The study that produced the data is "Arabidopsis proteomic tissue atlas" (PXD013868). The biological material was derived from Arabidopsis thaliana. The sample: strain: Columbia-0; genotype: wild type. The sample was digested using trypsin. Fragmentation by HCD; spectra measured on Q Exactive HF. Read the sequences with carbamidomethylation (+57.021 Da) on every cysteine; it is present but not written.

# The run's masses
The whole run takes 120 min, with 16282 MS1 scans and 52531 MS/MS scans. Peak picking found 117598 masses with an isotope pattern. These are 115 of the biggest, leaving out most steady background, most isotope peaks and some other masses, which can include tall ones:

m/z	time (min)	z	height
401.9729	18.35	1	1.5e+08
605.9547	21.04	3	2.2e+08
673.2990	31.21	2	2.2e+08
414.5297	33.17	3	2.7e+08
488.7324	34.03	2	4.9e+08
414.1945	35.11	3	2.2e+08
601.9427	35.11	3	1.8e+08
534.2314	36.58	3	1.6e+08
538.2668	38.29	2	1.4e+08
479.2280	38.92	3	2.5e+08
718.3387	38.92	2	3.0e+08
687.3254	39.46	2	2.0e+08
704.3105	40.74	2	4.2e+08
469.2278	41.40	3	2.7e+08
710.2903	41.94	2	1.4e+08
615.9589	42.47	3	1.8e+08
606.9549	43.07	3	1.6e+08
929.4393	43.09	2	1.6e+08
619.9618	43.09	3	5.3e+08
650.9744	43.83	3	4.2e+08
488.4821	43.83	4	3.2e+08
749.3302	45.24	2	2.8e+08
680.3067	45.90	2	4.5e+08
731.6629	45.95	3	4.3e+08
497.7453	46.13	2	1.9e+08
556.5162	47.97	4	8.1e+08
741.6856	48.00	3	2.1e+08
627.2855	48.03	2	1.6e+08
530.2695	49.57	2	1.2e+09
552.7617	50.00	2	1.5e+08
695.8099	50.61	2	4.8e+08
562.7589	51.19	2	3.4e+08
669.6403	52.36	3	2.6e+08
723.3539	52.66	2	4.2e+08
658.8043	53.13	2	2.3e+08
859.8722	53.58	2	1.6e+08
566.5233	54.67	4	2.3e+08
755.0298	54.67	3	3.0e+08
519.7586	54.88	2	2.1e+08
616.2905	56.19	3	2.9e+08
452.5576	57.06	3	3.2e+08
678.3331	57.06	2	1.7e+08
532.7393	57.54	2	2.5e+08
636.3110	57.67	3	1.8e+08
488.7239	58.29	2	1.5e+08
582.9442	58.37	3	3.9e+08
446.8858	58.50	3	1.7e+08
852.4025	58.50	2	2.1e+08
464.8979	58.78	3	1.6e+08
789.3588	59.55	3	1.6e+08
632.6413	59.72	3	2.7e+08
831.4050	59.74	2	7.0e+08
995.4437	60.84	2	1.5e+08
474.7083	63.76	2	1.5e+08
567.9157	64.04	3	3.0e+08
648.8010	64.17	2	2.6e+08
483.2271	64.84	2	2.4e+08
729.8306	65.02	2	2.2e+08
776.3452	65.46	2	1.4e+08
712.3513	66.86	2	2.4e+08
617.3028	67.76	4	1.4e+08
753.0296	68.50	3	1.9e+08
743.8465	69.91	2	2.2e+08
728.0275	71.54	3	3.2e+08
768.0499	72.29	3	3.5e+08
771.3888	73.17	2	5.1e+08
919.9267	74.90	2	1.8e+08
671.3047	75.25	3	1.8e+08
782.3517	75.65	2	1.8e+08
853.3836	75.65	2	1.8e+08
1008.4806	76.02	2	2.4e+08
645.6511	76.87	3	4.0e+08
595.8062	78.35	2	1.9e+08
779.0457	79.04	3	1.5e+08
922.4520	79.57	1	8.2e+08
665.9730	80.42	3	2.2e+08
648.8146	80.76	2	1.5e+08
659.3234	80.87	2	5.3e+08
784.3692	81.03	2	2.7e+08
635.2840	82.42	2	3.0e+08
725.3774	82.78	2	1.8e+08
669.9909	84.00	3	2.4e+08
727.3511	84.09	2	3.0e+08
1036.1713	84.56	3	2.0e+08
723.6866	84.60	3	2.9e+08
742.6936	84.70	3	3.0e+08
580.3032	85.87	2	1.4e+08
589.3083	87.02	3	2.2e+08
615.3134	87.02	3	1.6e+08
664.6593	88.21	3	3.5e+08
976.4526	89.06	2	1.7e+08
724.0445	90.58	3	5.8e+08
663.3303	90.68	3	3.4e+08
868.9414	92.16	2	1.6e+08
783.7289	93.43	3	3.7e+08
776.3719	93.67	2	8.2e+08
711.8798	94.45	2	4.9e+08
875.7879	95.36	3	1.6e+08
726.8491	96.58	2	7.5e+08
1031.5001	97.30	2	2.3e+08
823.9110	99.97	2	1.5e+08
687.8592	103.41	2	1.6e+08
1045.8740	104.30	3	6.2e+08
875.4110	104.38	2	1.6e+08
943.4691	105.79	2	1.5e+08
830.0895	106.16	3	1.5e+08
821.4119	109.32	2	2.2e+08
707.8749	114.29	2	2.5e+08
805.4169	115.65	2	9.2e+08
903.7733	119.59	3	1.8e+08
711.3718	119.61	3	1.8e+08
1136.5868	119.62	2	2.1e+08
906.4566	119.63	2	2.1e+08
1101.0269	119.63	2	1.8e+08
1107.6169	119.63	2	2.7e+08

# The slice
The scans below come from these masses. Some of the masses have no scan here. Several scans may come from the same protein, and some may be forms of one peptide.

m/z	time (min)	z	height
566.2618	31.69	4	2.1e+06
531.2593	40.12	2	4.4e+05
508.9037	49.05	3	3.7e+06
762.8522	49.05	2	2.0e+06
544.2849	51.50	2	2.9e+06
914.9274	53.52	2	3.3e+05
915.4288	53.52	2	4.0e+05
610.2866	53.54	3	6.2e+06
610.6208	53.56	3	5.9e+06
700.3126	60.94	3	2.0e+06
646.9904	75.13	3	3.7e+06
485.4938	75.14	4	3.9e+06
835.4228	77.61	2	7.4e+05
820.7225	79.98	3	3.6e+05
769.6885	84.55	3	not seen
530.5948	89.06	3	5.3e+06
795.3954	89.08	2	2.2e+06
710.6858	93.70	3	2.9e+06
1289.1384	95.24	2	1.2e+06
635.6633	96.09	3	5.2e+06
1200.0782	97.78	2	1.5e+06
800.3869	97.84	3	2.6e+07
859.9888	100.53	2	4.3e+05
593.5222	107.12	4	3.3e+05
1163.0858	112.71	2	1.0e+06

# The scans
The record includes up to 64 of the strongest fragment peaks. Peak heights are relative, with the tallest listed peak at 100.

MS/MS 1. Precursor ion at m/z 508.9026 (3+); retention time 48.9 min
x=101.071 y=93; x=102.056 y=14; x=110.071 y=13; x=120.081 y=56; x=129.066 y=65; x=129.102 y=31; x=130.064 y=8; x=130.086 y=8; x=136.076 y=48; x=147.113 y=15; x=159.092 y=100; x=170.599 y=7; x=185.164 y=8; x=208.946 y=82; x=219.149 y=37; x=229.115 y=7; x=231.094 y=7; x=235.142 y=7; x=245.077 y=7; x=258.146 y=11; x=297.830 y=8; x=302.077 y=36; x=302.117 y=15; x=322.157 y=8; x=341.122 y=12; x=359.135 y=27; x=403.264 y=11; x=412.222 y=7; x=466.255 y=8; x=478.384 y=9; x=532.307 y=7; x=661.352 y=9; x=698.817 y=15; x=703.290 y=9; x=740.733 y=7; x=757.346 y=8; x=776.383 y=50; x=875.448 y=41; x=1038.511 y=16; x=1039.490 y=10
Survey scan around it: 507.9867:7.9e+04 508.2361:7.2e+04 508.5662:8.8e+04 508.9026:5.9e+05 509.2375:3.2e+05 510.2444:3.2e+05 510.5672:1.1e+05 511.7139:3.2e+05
Assignments:
159.092 Imm-W
101.071 a2+
129.066 b2+
776.383 y6+
136.076 Imm-Y
875.448 y7+
129.102 y1-H2O+
359.135 GDW internal
1038.511 y8+
147.113 y1+
698.817 y11++
102.056 Imm-E
258.146 y2-NH3+
403.264 y3+
661.352 y5+
130.086 y1-NH3+
245.077 DE internal
532.307 y4+
Best hit: GAGDWYVDEEKQK, probability 99%
Source protein: Exosome complex exonuclease RRP44 homolog A (RRP44A, Q9SHL7)

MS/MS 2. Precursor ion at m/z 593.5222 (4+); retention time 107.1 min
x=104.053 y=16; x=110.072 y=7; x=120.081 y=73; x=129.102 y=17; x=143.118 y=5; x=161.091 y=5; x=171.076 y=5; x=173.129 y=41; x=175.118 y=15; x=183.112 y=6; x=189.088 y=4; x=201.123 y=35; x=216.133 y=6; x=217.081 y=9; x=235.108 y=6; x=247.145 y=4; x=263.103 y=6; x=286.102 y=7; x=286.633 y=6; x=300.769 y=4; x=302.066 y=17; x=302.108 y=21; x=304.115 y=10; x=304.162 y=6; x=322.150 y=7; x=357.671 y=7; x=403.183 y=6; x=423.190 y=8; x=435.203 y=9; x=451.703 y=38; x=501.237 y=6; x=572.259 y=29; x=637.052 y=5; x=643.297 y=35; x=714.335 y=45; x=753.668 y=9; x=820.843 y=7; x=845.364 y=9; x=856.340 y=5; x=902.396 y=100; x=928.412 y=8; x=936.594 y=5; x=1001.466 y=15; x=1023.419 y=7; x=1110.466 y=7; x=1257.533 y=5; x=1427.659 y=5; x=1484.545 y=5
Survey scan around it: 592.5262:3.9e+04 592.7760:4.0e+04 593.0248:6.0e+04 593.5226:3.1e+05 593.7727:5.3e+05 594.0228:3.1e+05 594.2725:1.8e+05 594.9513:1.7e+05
Assignments:
902.396 y8+
120.081 Imm-F
714.335 y6+
173.129 a2+
451.703 y8++
643.297 y5+
201.123 b2+
572.259 y4+
104.053 Imm-M
1001.466 y9+
175.118 y1+
304.115 STD internal
217.081 TD internal
435.203 y3+
845.364 y7+
423.190 y7++
928.412 y16++
357.671 y6++
110.072 Imm-H
820.843 y14++
322.150 y5++
286.102 STD-H2O internal
183.112 b2-H2O+
235.108 DF-CO internal
403.183 STDV internal
286.633 y4++
263.103 DF internal
216.133 SK internal
304.162 y2+
501.237 y9++
171.076 ST-H2O internal
161.091 ST-CO internal
189.088 ST internal
247.145 FV internal
Best hit: ISTDVSKDFDDFVGMAAHMER, probability 99%
Source protein: ADP-ribosyl cyclase/cyclic ADP-ribose hydrolase (At3g44400, Q56YL9)

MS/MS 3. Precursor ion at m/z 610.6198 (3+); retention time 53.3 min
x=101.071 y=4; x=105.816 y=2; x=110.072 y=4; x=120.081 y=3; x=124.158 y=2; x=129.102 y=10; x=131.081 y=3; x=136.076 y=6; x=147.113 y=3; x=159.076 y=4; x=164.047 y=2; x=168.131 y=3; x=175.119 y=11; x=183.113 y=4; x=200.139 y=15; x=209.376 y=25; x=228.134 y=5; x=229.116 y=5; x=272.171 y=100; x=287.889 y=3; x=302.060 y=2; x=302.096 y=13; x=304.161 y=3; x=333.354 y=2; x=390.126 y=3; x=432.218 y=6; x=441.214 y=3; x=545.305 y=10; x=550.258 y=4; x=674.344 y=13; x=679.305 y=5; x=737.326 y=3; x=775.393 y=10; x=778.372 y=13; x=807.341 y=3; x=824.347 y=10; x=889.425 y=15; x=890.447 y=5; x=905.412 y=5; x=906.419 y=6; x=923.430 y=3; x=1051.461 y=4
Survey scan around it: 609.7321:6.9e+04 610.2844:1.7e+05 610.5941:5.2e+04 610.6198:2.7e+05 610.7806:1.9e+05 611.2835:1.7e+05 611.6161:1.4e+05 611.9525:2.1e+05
Assignments:
272.171 y2+
200.139 a2+
778.372 y6+
175.119 y1+
824.347 b8+
136.076 Imm-Y
906.419 y7+
679.305 y5+
228.134 b2+
229.116 VE internal
905.412 b9-H2O+
101.071 Imm-Q
1051.461 b10+
110.072 Imm-H
550.258 y4+
737.326 b7+
923.430 b9+
807.341 b8-NH3+
Best hit: NLGDHAESVQVEYDPR at M+1, probability 99%
Source protein: Peptide methionine sulfoxide reductase A5 (MSRA5, Q9SL43)

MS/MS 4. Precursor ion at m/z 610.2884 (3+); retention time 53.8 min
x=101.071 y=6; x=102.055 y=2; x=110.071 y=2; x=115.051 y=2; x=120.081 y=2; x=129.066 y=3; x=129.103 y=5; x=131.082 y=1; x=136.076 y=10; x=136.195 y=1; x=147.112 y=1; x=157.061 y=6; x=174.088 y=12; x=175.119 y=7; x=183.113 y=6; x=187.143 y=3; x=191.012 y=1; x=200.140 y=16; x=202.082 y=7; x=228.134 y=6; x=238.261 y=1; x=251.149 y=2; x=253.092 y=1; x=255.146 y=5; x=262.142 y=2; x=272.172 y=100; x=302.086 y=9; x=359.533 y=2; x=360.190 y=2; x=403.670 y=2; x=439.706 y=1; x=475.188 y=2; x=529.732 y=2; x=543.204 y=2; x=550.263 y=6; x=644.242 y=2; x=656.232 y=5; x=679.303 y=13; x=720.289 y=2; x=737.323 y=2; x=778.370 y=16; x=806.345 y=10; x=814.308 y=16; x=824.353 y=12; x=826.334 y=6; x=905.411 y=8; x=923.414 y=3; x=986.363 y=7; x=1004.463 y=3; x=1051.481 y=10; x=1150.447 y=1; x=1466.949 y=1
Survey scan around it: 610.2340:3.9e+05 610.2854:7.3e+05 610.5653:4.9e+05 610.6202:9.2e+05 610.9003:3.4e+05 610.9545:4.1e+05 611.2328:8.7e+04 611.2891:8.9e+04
Assignments:
272.172 y2+
778.370 y6+
200.140 a2+
679.303 y5+
824.353 b8+
136.076 Imm-Y
1051.481 b10+
806.345 b8-H2O+
905.411 b9-H2O+
175.119 y1+
550.263 y4+
228.134 b2+
101.071 Imm-Q
255.146 y2-NH3+
923.414 b9+
737.323 b7+
110.071 Imm-H
102.055 Imm-E
403.670 b8-H2O++
720.289 b7-NH3+
253.092 DH internal
Best hit: NLGDHAESVQVEYDPR, probability 99%
Source protein: Peptide methionine sulfoxide reductase A5 (MSRA5, Q9SL43)

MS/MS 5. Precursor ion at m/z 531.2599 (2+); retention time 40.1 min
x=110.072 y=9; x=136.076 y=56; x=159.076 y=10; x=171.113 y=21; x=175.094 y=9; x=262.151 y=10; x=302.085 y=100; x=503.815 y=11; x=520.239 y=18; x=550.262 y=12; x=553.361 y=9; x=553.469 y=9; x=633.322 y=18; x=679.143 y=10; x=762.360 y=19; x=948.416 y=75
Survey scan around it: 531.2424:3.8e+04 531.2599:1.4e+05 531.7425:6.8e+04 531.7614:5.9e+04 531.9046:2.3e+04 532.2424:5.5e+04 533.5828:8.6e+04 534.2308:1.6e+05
Assignments:
948.416 y8+
171.113 b2+
762.360 y6+
520.239 y4+
633.322 y5+
262.151 y2+
Best hit: IGEELEESR, probability 99%
Source protein: Interactor of constitutive active ROPs 1 (ICR1, Q8LE98)

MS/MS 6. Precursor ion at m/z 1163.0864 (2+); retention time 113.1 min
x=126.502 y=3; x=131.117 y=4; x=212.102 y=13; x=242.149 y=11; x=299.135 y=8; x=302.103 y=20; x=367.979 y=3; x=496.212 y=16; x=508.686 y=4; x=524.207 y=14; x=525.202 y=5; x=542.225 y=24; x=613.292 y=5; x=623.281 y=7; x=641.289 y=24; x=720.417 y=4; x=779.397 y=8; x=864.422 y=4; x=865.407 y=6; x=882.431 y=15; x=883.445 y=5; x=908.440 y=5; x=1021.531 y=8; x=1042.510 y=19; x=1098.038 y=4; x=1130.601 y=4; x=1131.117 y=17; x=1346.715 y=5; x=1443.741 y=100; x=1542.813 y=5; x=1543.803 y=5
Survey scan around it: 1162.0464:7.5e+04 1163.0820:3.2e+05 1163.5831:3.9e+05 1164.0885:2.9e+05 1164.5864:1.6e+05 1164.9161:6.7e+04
Assignments:
1443.741 y13+
542.225 PNSAGD internal
1042.510 y20++
882.431 b9+
212.102 PN internal
242.149 b2+
299.135 PNS internal
1021.531 y9+
779.397 y7+
865.407 b9-NH3+
908.440 y8+
1542.813 y14+
1098.038 y21-NH3++
864.422 b9-H2O+
Best hit: LQPNSAGDVPPDLLEGLADFEK, probability 90%
Source protein: SMP-LTD domain-containing protein (At1g73200, A0A5S9WTY4)

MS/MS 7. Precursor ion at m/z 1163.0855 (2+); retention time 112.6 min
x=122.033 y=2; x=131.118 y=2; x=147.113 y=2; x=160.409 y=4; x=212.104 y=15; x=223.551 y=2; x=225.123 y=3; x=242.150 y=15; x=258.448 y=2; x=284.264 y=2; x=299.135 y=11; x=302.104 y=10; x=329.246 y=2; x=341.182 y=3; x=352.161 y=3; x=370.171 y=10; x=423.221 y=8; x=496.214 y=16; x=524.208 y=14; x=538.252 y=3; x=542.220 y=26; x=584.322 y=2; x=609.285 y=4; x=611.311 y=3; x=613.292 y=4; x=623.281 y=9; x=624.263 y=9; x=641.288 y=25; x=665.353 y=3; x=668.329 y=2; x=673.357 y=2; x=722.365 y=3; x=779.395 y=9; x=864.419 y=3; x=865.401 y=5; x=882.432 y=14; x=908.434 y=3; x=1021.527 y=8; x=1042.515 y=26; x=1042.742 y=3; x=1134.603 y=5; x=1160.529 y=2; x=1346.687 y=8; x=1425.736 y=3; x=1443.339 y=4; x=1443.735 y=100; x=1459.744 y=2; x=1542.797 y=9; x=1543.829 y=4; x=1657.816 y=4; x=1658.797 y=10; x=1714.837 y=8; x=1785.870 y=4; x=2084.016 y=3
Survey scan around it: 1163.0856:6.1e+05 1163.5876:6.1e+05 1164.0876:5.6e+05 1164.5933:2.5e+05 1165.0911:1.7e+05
Same precursor as scan 6. Recurring here: that scan's b2+, b9+, y7+, y8+, y9+, y13+, y14+ and y20++.
Assignments:
1443.735 y13+
542.220 PNSAGD internal
1042.515 y20++
242.150 b2+
212.104 PN internal
882.432 b9+
299.135 PNS internal
370.171 PNSA internal
779.395 y7+
1542.797 y14+
1021.527 y9+
1714.837 y16+
1346.687 y12+
423.221 y3+
1134.603 y10+
865.401 b9-NH3+
609.285 y5+
1657.816 y15+
1785.870 y17+
2084.016 y20+
908.434 y8+
864.419 b9-H2O+
225.123 b2-NH3+
722.365 y6+
538.252 y4+
665.353 PPDLLE internal
1425.736 y13-H2O+
611.311 b6+
668.329 b7+
147.113 y1+
Best hit: LQPNSAGDVPPDLLEGLADFEK, probability 99%
Source protein: SMP-LTD domain-containing protein (At1g73200, A0A5S9WTY4)

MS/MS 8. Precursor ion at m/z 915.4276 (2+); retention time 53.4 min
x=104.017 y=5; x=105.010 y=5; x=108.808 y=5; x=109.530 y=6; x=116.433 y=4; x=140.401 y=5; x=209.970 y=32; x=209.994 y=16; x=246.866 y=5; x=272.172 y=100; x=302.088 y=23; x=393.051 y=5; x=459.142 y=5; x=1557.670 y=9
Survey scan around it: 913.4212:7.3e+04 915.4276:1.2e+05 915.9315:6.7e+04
Assignments:
272.172 y2+
1557.670 b14+
Best hit: NLGDHAESVQVEYDPR at M+1, probability 60%
Source protein: Peptide methionine sulfoxide reductase A5 (MSRA5, Q9SL43), if the peptide is right

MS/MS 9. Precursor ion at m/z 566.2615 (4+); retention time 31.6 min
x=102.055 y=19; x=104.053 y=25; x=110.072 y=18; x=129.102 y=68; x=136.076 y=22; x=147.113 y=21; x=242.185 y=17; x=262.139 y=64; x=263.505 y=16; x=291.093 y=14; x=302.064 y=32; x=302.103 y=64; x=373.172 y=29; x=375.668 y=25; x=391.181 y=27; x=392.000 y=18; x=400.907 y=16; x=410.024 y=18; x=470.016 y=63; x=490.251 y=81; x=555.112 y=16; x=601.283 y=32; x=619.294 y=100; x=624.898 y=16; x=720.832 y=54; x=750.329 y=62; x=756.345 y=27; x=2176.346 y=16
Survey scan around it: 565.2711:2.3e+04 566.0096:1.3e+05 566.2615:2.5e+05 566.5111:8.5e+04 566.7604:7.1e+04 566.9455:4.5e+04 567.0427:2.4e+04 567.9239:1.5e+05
Assignments:
619.294 y5+
490.251 y4+
129.102 y1-H2O+
262.139 y2+
750.329 y6+
720.832 b13++
601.283 y5-H2O+
373.172 y3-H2O+
391.181 y3+
756.345 b14++
375.668 y6++
104.053 Imm-M
147.113 y1+
102.055 Imm-E
110.072 Imm-H
242.185 b2+
Best hit: LKHEEDKEAASSDAMEVEDK at M+1, probability 90%
Source protein: C2H2-type domain-containing protein (Q9FMT7)

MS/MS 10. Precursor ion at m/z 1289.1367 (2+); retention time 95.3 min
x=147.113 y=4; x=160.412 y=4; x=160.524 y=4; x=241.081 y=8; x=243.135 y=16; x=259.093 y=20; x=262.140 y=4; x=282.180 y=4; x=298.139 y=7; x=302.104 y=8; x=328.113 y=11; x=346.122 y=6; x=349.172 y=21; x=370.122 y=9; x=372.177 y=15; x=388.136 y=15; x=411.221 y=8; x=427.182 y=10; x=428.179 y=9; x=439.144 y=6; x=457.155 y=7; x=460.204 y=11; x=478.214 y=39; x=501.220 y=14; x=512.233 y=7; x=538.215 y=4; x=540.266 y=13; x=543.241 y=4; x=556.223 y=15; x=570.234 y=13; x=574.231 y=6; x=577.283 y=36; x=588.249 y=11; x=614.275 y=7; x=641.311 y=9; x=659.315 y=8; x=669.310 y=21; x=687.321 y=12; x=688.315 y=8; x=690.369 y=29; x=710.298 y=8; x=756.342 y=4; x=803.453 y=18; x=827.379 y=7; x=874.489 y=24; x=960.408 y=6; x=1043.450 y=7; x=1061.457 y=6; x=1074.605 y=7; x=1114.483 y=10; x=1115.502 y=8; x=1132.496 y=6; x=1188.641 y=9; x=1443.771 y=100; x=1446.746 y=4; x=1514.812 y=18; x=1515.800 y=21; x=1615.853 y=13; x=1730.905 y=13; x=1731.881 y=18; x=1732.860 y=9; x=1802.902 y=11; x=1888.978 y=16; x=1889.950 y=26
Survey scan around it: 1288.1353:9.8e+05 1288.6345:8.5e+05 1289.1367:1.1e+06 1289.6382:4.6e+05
Assignments:
1443.771 y14+
478.214 y4+
577.283 y5+
690.369 y6+
874.489 y8+
349.172 y3+
669.310 b6-H2O+
259.093 EE internal
1514.812 y15+
803.453 y7+
243.135 b2+
372.177 b3+
388.136 EEE internal
501.220 b4+
570.234 b5-H2O+
1615.853 y16+
1730.905 y17+
687.321 b6+
460.204 y4-H2O+
328.113 EES-H2O internal
588.249 b5+
1114.483 b11-H2O+
370.122 EEE-H2O internal
1188.641 y11+
241.081 EE-H2O internal
1074.605 y10+
827.379 b8-H2O+
1043.450 b10-H2O+
960.408 b9+
1132.496 b11+
346.122 EES internal
1061.457 b10+
262.140 y2+
147.113 y1+
756.342 b7-H2O+
Best hit: IEEESVSADTAPSANSIALLVESDK at M+2, probability 99%
Source protein: SMP-LTD domain-containing protein (At1g73200, A0A5S9WTY4)

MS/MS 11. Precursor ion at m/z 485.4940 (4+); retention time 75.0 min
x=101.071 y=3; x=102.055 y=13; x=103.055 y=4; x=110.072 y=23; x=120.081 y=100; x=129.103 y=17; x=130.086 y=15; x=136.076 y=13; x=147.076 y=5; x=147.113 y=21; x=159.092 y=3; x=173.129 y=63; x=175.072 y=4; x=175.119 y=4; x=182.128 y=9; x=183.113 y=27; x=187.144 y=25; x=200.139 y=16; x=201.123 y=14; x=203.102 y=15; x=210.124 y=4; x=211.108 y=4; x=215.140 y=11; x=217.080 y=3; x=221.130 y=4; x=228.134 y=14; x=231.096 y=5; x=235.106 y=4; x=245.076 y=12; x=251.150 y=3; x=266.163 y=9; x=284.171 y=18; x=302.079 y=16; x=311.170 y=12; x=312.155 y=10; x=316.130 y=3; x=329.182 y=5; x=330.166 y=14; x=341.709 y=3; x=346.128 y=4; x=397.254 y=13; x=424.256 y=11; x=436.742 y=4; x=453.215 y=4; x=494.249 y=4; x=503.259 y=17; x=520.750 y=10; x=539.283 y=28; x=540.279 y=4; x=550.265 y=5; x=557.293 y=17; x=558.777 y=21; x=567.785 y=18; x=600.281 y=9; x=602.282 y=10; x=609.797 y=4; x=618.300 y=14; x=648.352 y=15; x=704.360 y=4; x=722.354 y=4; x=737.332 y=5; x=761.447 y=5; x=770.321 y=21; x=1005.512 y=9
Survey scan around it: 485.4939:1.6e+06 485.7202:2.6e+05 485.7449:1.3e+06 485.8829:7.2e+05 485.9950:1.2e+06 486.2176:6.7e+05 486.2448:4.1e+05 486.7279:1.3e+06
Assignments:
120.081 Imm-F
173.129 VT-CO internal
539.283 b5-H2O+
183.113 VT-H2O internal
187.144 TL-CO internal
110.072 Imm-H
147.113 y1+
558.777 y9-H2O++
284.171 y2+
567.785 y9++
503.259 y8++
557.293 b5+
129.103 y1-H2O+
200.139 a2+
130.086 y1-NH3+
203.102 TE-CO internal
648.352 y5+
201.123 VT internal
228.134 b2+
330.166 TLD internal
618.300 y10++
397.254 y3+
102.055 Imm-E
245.076 ED internal
311.170 b3-H2O+
215.140 TL internal
424.256 b4-H2O+
312.155 b3-NH3+
1005.512 y8+
266.163 y2-H2O+
231.096 TE internal
329.182 b3+
761.447 y6+
494.249 y8-H2O++
609.797 y10-NH3++
210.124 b2-H2O+
704.360 b6+
436.742 y7-H2O++
211.108 b2-NH3+
101.071 a1+
217.080 ED-CO internal
251.150 HL internal
Best hit: QVTLDFTEDEINHLHK, probability 99%
Source protein: C2H2-type domain-containing protein (Q9FMT7)

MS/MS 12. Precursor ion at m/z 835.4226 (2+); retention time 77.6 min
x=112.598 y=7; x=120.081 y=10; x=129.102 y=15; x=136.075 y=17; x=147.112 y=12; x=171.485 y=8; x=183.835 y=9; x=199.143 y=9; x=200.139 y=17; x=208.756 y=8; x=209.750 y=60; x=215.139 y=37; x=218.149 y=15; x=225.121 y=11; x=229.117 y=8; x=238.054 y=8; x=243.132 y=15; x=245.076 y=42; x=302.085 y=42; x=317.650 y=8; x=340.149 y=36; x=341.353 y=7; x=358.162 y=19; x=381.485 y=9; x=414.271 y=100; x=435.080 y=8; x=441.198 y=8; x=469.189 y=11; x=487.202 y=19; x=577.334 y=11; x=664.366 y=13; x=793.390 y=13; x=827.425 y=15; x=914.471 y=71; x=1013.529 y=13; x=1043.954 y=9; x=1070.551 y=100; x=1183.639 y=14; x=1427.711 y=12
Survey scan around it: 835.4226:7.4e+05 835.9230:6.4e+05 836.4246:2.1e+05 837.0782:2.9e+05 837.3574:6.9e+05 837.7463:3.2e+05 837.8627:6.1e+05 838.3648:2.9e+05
Assignments:
1070.551 y10+
414.271 y4+
914.471 y8+
245.076 DE internal
215.139 a2+
340.149 b3-H2O+
487.202 b4+
358.162 b3+
136.075 Imm-Y
200.139 y2-H2O+
218.149 y2+
129.102 y1-H2O+
827.425 y7+
243.132 b2+
1183.639 y11+
1013.529 y9+
664.366 y6+
1427.711 y13+
147.112 y1+
469.189 b4-H2O+
225.121 b2-H2O+
577.334 y5+
229.117 LD internal
Best hit: ELDELGVSYSYPVAK, probability 99%
Source protein: IAA-amino acid hydrolase ILR1-like 3 (ILL3, O81641)

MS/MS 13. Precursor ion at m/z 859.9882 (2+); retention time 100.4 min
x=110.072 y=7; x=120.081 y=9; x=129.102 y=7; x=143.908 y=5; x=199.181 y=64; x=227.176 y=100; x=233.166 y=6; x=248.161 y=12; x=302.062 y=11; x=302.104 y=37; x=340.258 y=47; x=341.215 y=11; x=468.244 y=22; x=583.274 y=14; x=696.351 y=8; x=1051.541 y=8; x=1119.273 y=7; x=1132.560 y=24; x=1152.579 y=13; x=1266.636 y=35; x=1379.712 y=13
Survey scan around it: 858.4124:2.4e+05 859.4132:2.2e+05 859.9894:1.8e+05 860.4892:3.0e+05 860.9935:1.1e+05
Assignments:
227.176 b2+
199.181 a2+
340.258 b3+
1266.636 y11+
468.244 y4+
583.274 y5+
1152.579 y10+
1379.712 y12+
248.161 y2+
341.215 LLN internal
1051.541 y9+
696.351 y6+
129.102 y1-H2O+
Best hit: LILLNTQNLIDGYTK, probability 99%
Source protein: L-ascorbate oxidase (AN1_LOCUS22906, A0A654G353)

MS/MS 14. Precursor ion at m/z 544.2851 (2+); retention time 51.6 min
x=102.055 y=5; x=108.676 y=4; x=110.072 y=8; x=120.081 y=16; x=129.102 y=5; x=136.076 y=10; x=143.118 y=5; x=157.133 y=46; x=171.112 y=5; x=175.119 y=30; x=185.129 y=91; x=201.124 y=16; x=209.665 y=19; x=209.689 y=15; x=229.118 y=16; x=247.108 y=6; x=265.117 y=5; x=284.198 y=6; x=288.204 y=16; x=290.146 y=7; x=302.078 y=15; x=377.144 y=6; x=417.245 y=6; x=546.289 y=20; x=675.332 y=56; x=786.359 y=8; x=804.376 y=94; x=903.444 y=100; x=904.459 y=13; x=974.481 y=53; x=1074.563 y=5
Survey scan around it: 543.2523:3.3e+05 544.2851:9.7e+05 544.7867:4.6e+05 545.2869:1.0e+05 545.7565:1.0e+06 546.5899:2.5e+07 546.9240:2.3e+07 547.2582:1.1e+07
Assignments:
903.444 y7+
804.376 y6+
185.129 b2+
675.332 y5+
974.481 y8+
157.133 a2+
175.119 y1+
546.289 y4+
288.204 y2+
229.118 VE internal
201.124 VE-CO internal
786.359 y6-H2O+
417.245 y3+
284.198 b3+
143.118 AV-CO internal
102.055 Imm-E
171.112 AV internal
Best hit: IAVEEEELR, probability 99%
Source protein: Interactor of constitutive active ROPs 1 (ICR1, Q8LE98)

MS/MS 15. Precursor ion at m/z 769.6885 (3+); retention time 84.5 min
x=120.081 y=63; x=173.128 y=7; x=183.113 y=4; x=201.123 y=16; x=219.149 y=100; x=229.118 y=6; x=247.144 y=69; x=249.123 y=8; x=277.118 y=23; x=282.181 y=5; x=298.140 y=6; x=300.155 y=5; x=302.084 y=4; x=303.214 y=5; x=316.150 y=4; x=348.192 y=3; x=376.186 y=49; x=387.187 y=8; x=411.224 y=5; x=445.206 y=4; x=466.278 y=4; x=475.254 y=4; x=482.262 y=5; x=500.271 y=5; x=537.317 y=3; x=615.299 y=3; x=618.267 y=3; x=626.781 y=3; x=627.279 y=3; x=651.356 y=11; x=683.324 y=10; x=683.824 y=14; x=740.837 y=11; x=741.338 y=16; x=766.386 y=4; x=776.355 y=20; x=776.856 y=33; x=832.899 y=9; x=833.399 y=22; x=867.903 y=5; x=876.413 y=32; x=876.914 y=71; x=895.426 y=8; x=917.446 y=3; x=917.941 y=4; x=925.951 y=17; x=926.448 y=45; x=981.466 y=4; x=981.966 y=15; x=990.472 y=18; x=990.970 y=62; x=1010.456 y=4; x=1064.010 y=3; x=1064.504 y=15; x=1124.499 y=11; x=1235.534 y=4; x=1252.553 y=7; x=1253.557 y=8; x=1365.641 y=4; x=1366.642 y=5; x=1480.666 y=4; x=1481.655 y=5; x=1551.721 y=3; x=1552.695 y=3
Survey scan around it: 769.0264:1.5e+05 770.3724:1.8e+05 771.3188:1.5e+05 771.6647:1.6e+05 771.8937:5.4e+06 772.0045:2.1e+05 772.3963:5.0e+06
Assignments: nothing assigned
Best hit: none found

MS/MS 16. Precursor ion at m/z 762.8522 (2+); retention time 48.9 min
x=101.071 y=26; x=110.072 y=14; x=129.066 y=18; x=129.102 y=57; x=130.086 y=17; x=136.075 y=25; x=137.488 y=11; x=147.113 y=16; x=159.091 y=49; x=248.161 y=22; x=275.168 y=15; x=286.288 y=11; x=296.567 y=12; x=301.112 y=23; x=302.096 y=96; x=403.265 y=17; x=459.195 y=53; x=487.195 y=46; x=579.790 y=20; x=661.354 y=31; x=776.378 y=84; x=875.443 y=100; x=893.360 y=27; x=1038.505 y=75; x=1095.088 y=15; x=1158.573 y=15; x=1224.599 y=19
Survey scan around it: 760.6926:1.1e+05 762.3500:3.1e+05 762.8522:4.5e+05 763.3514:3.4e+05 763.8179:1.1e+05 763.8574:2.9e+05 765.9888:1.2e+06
Same neutral mass as scan 1, in a different charge state and at about the same time. Shared peaks include scan 1's b2+, y1+, y3+, y5+, y6+, y7+ and y8+.
Assignments:
875.443 y7+
776.378 y6+
1038.505 y8+
129.102 y1-H2O+
459.195 a5+
159.091 Imm-W
487.195 b5+
661.354 y5+
101.071 a2+
136.075 Imm-Y
301.112 b4+
1224.599 y9+
129.066 b2+
403.265 y3+
130.086 y1-NH3+
147.113 y1+
275.168 y2+
Best hit: GAGDWYVDEEKQK, probability 99%
Source protein: Exosome complex exonuclease RRP44 homolog A (RRP44A, Q9SHL7)

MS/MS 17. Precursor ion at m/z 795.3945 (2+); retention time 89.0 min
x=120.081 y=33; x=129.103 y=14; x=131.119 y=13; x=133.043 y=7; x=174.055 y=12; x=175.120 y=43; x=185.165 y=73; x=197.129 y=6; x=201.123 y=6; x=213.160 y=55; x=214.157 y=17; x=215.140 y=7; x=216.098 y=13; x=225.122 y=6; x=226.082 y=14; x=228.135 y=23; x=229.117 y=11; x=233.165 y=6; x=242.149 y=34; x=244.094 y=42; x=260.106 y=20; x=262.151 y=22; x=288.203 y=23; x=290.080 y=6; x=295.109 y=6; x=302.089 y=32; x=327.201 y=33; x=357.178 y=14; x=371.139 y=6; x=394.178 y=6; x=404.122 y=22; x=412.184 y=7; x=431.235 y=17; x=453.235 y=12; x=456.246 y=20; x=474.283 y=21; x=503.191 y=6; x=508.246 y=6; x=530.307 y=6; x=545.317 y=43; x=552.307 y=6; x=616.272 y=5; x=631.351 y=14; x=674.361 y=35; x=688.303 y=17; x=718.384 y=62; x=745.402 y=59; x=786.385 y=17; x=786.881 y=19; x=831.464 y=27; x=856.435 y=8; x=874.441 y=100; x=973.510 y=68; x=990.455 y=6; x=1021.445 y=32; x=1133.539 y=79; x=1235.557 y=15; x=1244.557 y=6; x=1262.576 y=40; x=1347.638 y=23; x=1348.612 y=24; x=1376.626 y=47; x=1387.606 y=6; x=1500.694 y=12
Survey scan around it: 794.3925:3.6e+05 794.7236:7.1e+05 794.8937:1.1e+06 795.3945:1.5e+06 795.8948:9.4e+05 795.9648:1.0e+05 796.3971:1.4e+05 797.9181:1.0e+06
Assignments:
874.441 y7+
1133.539 y9+
185.165 a2+
973.510 y8+
745.402 y6+
213.160 b2+
1376.626 y11+
175.120 y1+
545.317 y4+
244.094 NE internal
1262.576 y10+
674.361 y5+
327.201 b3+
288.203 y2+
228.135 LN internal
404.122 NEC internal
474.283 y3+
456.246 b4+
260.106 CV internal
786.881 p-NH3++ iso1
786.385 p-NH3++
357.178 LNE internal
226.082 NE-H2O internal
216.098 NE-CO internal
229.117 VE internal
856.435 y7-H2O+
133.043 Imm-C(cam)
503.191 NECV internal
201.123 VE-CO internal
290.080 EC internal
616.272 b5+
Best hit: VLNECVEAEAWLR at M+1, probability 90% / QLLDVFWSSHDSR, probability 5%
Source protein: Heat shock 70 kDa protein 15 (HSP70-15, F4HQD4) (or a close relative)

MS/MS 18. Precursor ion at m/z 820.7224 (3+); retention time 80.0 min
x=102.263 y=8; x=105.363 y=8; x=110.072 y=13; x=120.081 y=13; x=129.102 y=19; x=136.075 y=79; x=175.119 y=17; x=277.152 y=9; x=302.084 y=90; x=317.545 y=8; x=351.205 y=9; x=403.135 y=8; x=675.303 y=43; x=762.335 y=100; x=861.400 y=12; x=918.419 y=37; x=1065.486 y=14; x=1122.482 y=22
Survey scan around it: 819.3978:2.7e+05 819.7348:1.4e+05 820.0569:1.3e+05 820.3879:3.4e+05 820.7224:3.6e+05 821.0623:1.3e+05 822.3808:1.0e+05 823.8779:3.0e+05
Assignments: nothing assigned
Best hit: no reliable match

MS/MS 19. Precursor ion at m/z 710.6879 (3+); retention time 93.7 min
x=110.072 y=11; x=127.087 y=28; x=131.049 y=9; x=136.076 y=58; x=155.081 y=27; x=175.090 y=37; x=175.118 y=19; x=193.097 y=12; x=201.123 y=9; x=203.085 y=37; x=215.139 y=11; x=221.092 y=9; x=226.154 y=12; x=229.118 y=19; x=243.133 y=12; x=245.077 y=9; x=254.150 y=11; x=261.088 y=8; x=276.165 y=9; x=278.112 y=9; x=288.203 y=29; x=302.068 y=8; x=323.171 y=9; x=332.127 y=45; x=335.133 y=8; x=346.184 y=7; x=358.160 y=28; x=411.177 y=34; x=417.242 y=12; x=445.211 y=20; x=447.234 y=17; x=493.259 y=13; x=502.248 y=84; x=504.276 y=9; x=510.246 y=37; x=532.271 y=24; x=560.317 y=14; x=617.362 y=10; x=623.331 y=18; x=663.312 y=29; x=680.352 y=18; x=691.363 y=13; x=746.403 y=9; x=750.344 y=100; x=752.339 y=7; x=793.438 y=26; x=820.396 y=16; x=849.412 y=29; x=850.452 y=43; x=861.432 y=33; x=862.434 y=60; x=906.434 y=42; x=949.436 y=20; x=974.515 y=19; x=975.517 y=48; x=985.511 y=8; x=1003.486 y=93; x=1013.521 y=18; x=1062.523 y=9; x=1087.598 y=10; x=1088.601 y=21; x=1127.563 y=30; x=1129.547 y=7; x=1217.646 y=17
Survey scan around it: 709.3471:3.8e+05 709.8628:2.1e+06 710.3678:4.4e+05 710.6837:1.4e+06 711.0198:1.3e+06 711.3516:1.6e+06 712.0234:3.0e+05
Assignments:
750.344 y6+
1003.486 y9+
502.248 y9++
136.076 Imm-Y
850.452 b8+
906.434 y8+
510.246 b4+
411.177 b3+
1127.563 b10+
663.312 y5+
288.203 y2+
849.412 y7+
127.087 PG-CO internal
358.160 DEI internal
155.081 PG internal
793.438 b7+
532.271 y4+
445.211 y8-NH3++
175.118 y1+
680.352 b6+
1013.521 b9+
623.331 b5+
417.242 y3+
243.133 EI internal
193.097 GY-CO internal
215.139 EI-CO internal
110.072 Imm-H
254.150 PGV internal
278.112 YN internal
245.077 DE internal
221.092 GY internal
335.133 GYN internal
Best hit: SWHVLGLGYNPGVSMDEIR, probability 99%
Source protein: Probable galacturonosyltransferase 9 (GAUT9, Q9FWA4)
Probably mixed in: AMELIDELEVTR (2+, m/z 709.86): b2+ 203.085, y2+ 276.165, b3+ 332.127, y4+ 504.276, y5+ 617.362, y6+ 746.403, y7+ 861.432, y8+ 974.515, y9+ 1087.598

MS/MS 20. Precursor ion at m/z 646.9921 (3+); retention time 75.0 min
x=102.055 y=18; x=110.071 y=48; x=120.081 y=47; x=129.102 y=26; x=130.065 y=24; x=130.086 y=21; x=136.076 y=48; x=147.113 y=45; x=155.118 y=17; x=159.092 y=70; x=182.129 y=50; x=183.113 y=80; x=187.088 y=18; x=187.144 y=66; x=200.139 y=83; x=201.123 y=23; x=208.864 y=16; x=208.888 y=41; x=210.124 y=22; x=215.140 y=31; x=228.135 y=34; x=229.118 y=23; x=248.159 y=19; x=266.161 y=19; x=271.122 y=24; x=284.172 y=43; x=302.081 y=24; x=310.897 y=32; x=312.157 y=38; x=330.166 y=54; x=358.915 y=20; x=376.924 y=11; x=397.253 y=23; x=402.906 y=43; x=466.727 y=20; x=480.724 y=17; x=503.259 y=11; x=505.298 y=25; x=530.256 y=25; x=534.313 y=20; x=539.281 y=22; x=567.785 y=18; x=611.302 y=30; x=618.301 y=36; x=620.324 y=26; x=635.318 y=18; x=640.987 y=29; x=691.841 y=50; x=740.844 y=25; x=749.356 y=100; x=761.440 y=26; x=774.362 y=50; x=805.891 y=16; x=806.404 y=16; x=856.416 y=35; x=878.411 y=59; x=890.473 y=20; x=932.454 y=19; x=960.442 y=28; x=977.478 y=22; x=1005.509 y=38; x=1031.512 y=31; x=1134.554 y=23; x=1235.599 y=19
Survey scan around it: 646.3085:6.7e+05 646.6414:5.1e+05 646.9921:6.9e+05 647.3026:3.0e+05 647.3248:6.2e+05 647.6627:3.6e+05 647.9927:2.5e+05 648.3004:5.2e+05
Same neutral mass as scan 11, at another charge and at about the same time. Recurring here: scan 11's y1+, y2+, y3+, y6+, y8+, y8++, y9++ and y10++.
Assignments:
749.356 y12++
200.139 a2+
183.113 VT-H2O internal
187.144 TL-CO internal
330.166 TLD internal
691.841 y11++
110.071 Imm-H
120.081 Imm-F
147.113 y1+
284.172 y2+
1005.509 y8+
312.157 b3-NH3+
618.301 y10++
856.416 y14++
228.135 b2+
215.140 TL internal
640.987 p-H2O+++
129.102 y1-H2O+
761.440 y6+
740.844 y12-NH3++
201.123 VT internal
229.118 LD internal
397.253 y3+
1134.554 y9+
539.281 b5-H2O+
210.124 b2-H2O+
130.086 y1-NH3+
534.313 y4+
890.473 y7+
266.161 y2-H2O+
1235.599 y10+
567.785 y9++
102.055 Imm-E
805.891 y13++
503.259 y8++
Best hit: QVTLDFTEDEINHLHK, probability 99%
Source protein: C2H2-type domain-containing protein (Q9FMT7)
Probably mixed in: MRPPEYWVEEDGSITK (3+, m/z 646.31): y2+ 248.159, y5+ 505.298, y6+ 620.324, b6+ 774.362, y8+ 878.411, b7+ 960.442, y9+ 977.478

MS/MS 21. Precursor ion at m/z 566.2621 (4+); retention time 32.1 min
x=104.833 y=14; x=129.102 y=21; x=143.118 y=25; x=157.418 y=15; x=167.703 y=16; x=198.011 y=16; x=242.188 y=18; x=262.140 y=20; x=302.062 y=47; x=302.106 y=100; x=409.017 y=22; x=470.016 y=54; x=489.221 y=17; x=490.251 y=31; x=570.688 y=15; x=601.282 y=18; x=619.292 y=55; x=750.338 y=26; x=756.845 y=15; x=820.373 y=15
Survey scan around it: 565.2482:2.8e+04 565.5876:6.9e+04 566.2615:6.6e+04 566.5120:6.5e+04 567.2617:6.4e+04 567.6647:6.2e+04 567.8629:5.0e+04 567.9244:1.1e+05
Assignments:
619.292 y5+
490.251 y4+
750.338 y6+
129.102 y1-H2O+
262.140 y2+
601.282 y5-H2O+
242.188 b2+
Best hit: LKHEEDKEAASSDAMEVEDK at M+1, probability 90%
Source protein: C2H2-type domain-containing protein (Q9FMT7)

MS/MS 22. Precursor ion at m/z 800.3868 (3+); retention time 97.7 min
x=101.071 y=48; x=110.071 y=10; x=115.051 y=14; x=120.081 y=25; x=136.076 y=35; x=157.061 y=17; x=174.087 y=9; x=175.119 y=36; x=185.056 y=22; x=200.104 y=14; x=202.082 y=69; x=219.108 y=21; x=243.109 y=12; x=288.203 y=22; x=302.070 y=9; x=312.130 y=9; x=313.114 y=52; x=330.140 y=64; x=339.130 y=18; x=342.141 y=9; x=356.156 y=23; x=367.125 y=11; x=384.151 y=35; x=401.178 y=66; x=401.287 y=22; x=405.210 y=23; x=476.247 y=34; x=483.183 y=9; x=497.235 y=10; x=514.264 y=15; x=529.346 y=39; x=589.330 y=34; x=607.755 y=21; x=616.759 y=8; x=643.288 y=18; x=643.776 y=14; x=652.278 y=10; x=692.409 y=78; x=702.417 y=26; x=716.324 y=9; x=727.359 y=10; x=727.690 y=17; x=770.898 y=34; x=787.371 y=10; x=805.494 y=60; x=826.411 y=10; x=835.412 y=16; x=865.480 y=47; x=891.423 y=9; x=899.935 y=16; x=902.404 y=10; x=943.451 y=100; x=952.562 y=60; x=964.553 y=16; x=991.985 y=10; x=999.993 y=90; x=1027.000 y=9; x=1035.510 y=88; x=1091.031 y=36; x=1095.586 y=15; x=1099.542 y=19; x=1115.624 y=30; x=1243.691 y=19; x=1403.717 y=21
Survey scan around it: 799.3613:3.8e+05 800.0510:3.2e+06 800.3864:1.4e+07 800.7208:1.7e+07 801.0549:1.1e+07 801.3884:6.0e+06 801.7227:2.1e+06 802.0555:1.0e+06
Assignments:
943.451 y14++
999.993 y15++
1035.510 y16++
692.409 y5+
202.082 b2+
401.178 b4+
330.140 b3+
805.494 y6+
952.562 y7+
313.114 b3-NH3+
101.071 Imm-Q
529.346 y4+
175.119 y1+
1091.031 y17-NH3++
384.151 b4-NH3+
136.076 Imm-Y
770.898 y11++
1115.624 y8+
120.081 Imm-F
185.056 b2-NH3+
401.287 y3+
288.203 y2+
1403.717 y10+
1243.691 y9+
1099.542 y17++
835.412 y12++
899.935 y13++
514.264 b5+
200.104 QA internal
243.109 NQ internal
497.235 b5-NH3+
826.411 y12-H2O++
110.071 Imm-H
312.130 b3-H2O+
174.087 a2+
1027.000 y16-NH3++
891.423 y13-NH3++
483.183 SEEH internal
Best hit: SNQALSEEHCQYFLYQILR, probability 99%
Source protein: Mitogen-activated protein kinase 6 (MPK6, Q39026)

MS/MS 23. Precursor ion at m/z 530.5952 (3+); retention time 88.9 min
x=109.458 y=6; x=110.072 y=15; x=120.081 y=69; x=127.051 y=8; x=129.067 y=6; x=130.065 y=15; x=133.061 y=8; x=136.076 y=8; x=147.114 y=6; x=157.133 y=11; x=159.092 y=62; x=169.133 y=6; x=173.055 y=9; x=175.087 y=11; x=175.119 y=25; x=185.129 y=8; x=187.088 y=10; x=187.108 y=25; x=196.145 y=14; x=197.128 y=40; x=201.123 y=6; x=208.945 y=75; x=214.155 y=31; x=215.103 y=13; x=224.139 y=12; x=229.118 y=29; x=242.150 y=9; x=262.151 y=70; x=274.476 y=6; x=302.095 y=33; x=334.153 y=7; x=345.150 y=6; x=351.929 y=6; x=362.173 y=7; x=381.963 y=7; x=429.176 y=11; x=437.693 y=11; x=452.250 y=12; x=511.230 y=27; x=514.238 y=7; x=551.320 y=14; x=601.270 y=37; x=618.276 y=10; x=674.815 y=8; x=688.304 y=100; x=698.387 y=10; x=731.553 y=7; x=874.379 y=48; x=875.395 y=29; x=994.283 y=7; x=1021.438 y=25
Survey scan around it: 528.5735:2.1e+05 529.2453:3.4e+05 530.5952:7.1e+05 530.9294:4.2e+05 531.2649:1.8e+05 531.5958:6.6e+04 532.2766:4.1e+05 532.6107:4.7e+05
Assignments:
688.304 y6+
262.151 y2+
120.081 Imm-F
159.092 Imm-W
874.379 y7+
601.270 y5+
214.155 a2+
229.118 LD internal
511.230 y8++
175.119 y1+
187.108 DV-CO internal
1021.438 y8+
110.072 Imm-H
551.320 b5-H2O+
215.103 DV internal
452.250 b4-H2O+
224.139 b2-H2O+
437.693 y7++
429.176 y7-NH3++
618.276 y10++
698.387 b6-H2O+
242.150 b2+
674.815 y11++
334.153 FW internal
514.238 y4+
362.173 DVF internal
201.123 LD-CO internal
Best hit: QLLDVFWSSHDSR, probability 99%
Source protein: Peptide methionine sulfoxide reductase A5 (MSRA5, Q9SL43)

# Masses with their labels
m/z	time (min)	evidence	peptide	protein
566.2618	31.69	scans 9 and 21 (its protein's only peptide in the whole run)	LKHEEDKEAASSDAMEVEDK at M+1	C2H2-type domain-containing protein (Q9FMT7) (rests on one peptide)
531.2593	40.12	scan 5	IGEELEESR	ICR1
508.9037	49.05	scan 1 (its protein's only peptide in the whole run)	GAGDWYVDEEKQK	RRP44A (rests on one peptide)
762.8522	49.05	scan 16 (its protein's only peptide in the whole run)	GAGDWYVDEEKQK	RRP44A (rests on one peptide)
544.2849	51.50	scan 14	IAVEEEELR	ICR1
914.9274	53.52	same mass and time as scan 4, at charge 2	NLGDHAESVQVEYDPR	MSRA5
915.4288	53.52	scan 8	NLGDHAESVQVEYDPR at M+1 (uncertain)	MSRA5, if the peptide is right
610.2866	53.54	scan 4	NLGDHAESVQVEYDPR	MSRA5
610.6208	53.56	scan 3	NLGDHAESVQVEYDPR at M+1	MSRA5
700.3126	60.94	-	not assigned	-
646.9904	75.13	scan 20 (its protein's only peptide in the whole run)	QVTLDFTEDEINHLHK	C2H2-type domain-containing protein (Q9FMT7) (rests on one peptide)
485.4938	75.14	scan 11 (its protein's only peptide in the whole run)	QVTLDFTEDEINHLHK	C2H2-type domain-containing protein (Q9FMT7) (rests on one peptide)
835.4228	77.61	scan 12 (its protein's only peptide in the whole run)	ELDELGVSYSYPVAK	ILL3 (rests on one peptide)
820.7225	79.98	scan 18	not assigned	-
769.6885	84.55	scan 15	not assigned	-
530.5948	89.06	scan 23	QLLDVFWSSHDSR	MSRA5
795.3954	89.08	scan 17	VLNECVEAEAWLR at M+1	HSP70-15 (or a close relative)
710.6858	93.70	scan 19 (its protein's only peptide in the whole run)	SWHVLGLGYNPGVSMDEIR	GAUT9 (rests on one peptide)
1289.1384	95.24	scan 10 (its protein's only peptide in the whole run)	IEEESVSADTAPSANSIALLVESDK at M+2	SMP-LTD domain-containing protein (A0A5S9WTY4) (rests on one peptide)
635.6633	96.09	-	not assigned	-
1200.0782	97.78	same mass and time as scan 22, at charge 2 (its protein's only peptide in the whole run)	SNQALSEEHCQYFLYQILR	MPK6 (rests on one peptide)
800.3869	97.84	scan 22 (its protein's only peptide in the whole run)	SNQALSEEHCQYFLYQILR	MPK6 (rests on one peptide)
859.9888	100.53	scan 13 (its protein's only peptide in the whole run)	LILLNTQNLIDGYTK	L-ascorbate oxidase (A0A654G353) (rests on one peptide)
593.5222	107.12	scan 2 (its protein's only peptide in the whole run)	ISTDVSKDFDDFVGMAAHMER	ADP-ribosyl cyclase/cyclic ADP-ribose hydrolase (Q56YL9) (rests on one peptide)
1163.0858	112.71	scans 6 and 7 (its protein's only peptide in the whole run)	LQPNSAGDVPPDLLEGLADFEK	SMP-LTD domain-containing protein (A0A5S9WTY4) (rests on one peptide)

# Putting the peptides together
- Scans 3, 4 and 23: 2 peptides of Peptide methionine sulfoxide reductase A5 (MSRA5, Q9SL43). These scans cover residues 94-109 and 115-127 of its 254 residues. Scan 8 may belong here too.
- Scans 5 and 14: 2 peptides of Interactor of constitutive active ROPs 1 (ICR1, Q8LE98). These scans cover residues 148-156 and 224-232 of its 344 residues.
- Scans 6, 7 and 10: 2 peptides of SMP-LTD domain-containing protein (At1g73200, A0A5S9WTY4). These scans cover residues 442-463 and 661-685 of its 779 residues.
- Scans 9, 11, 20 and 21: 2 peptides of C2H2-type domain-containing protein (Q9FMT7). These scans cover residues 120-135 and 264-283 of its 427 residues.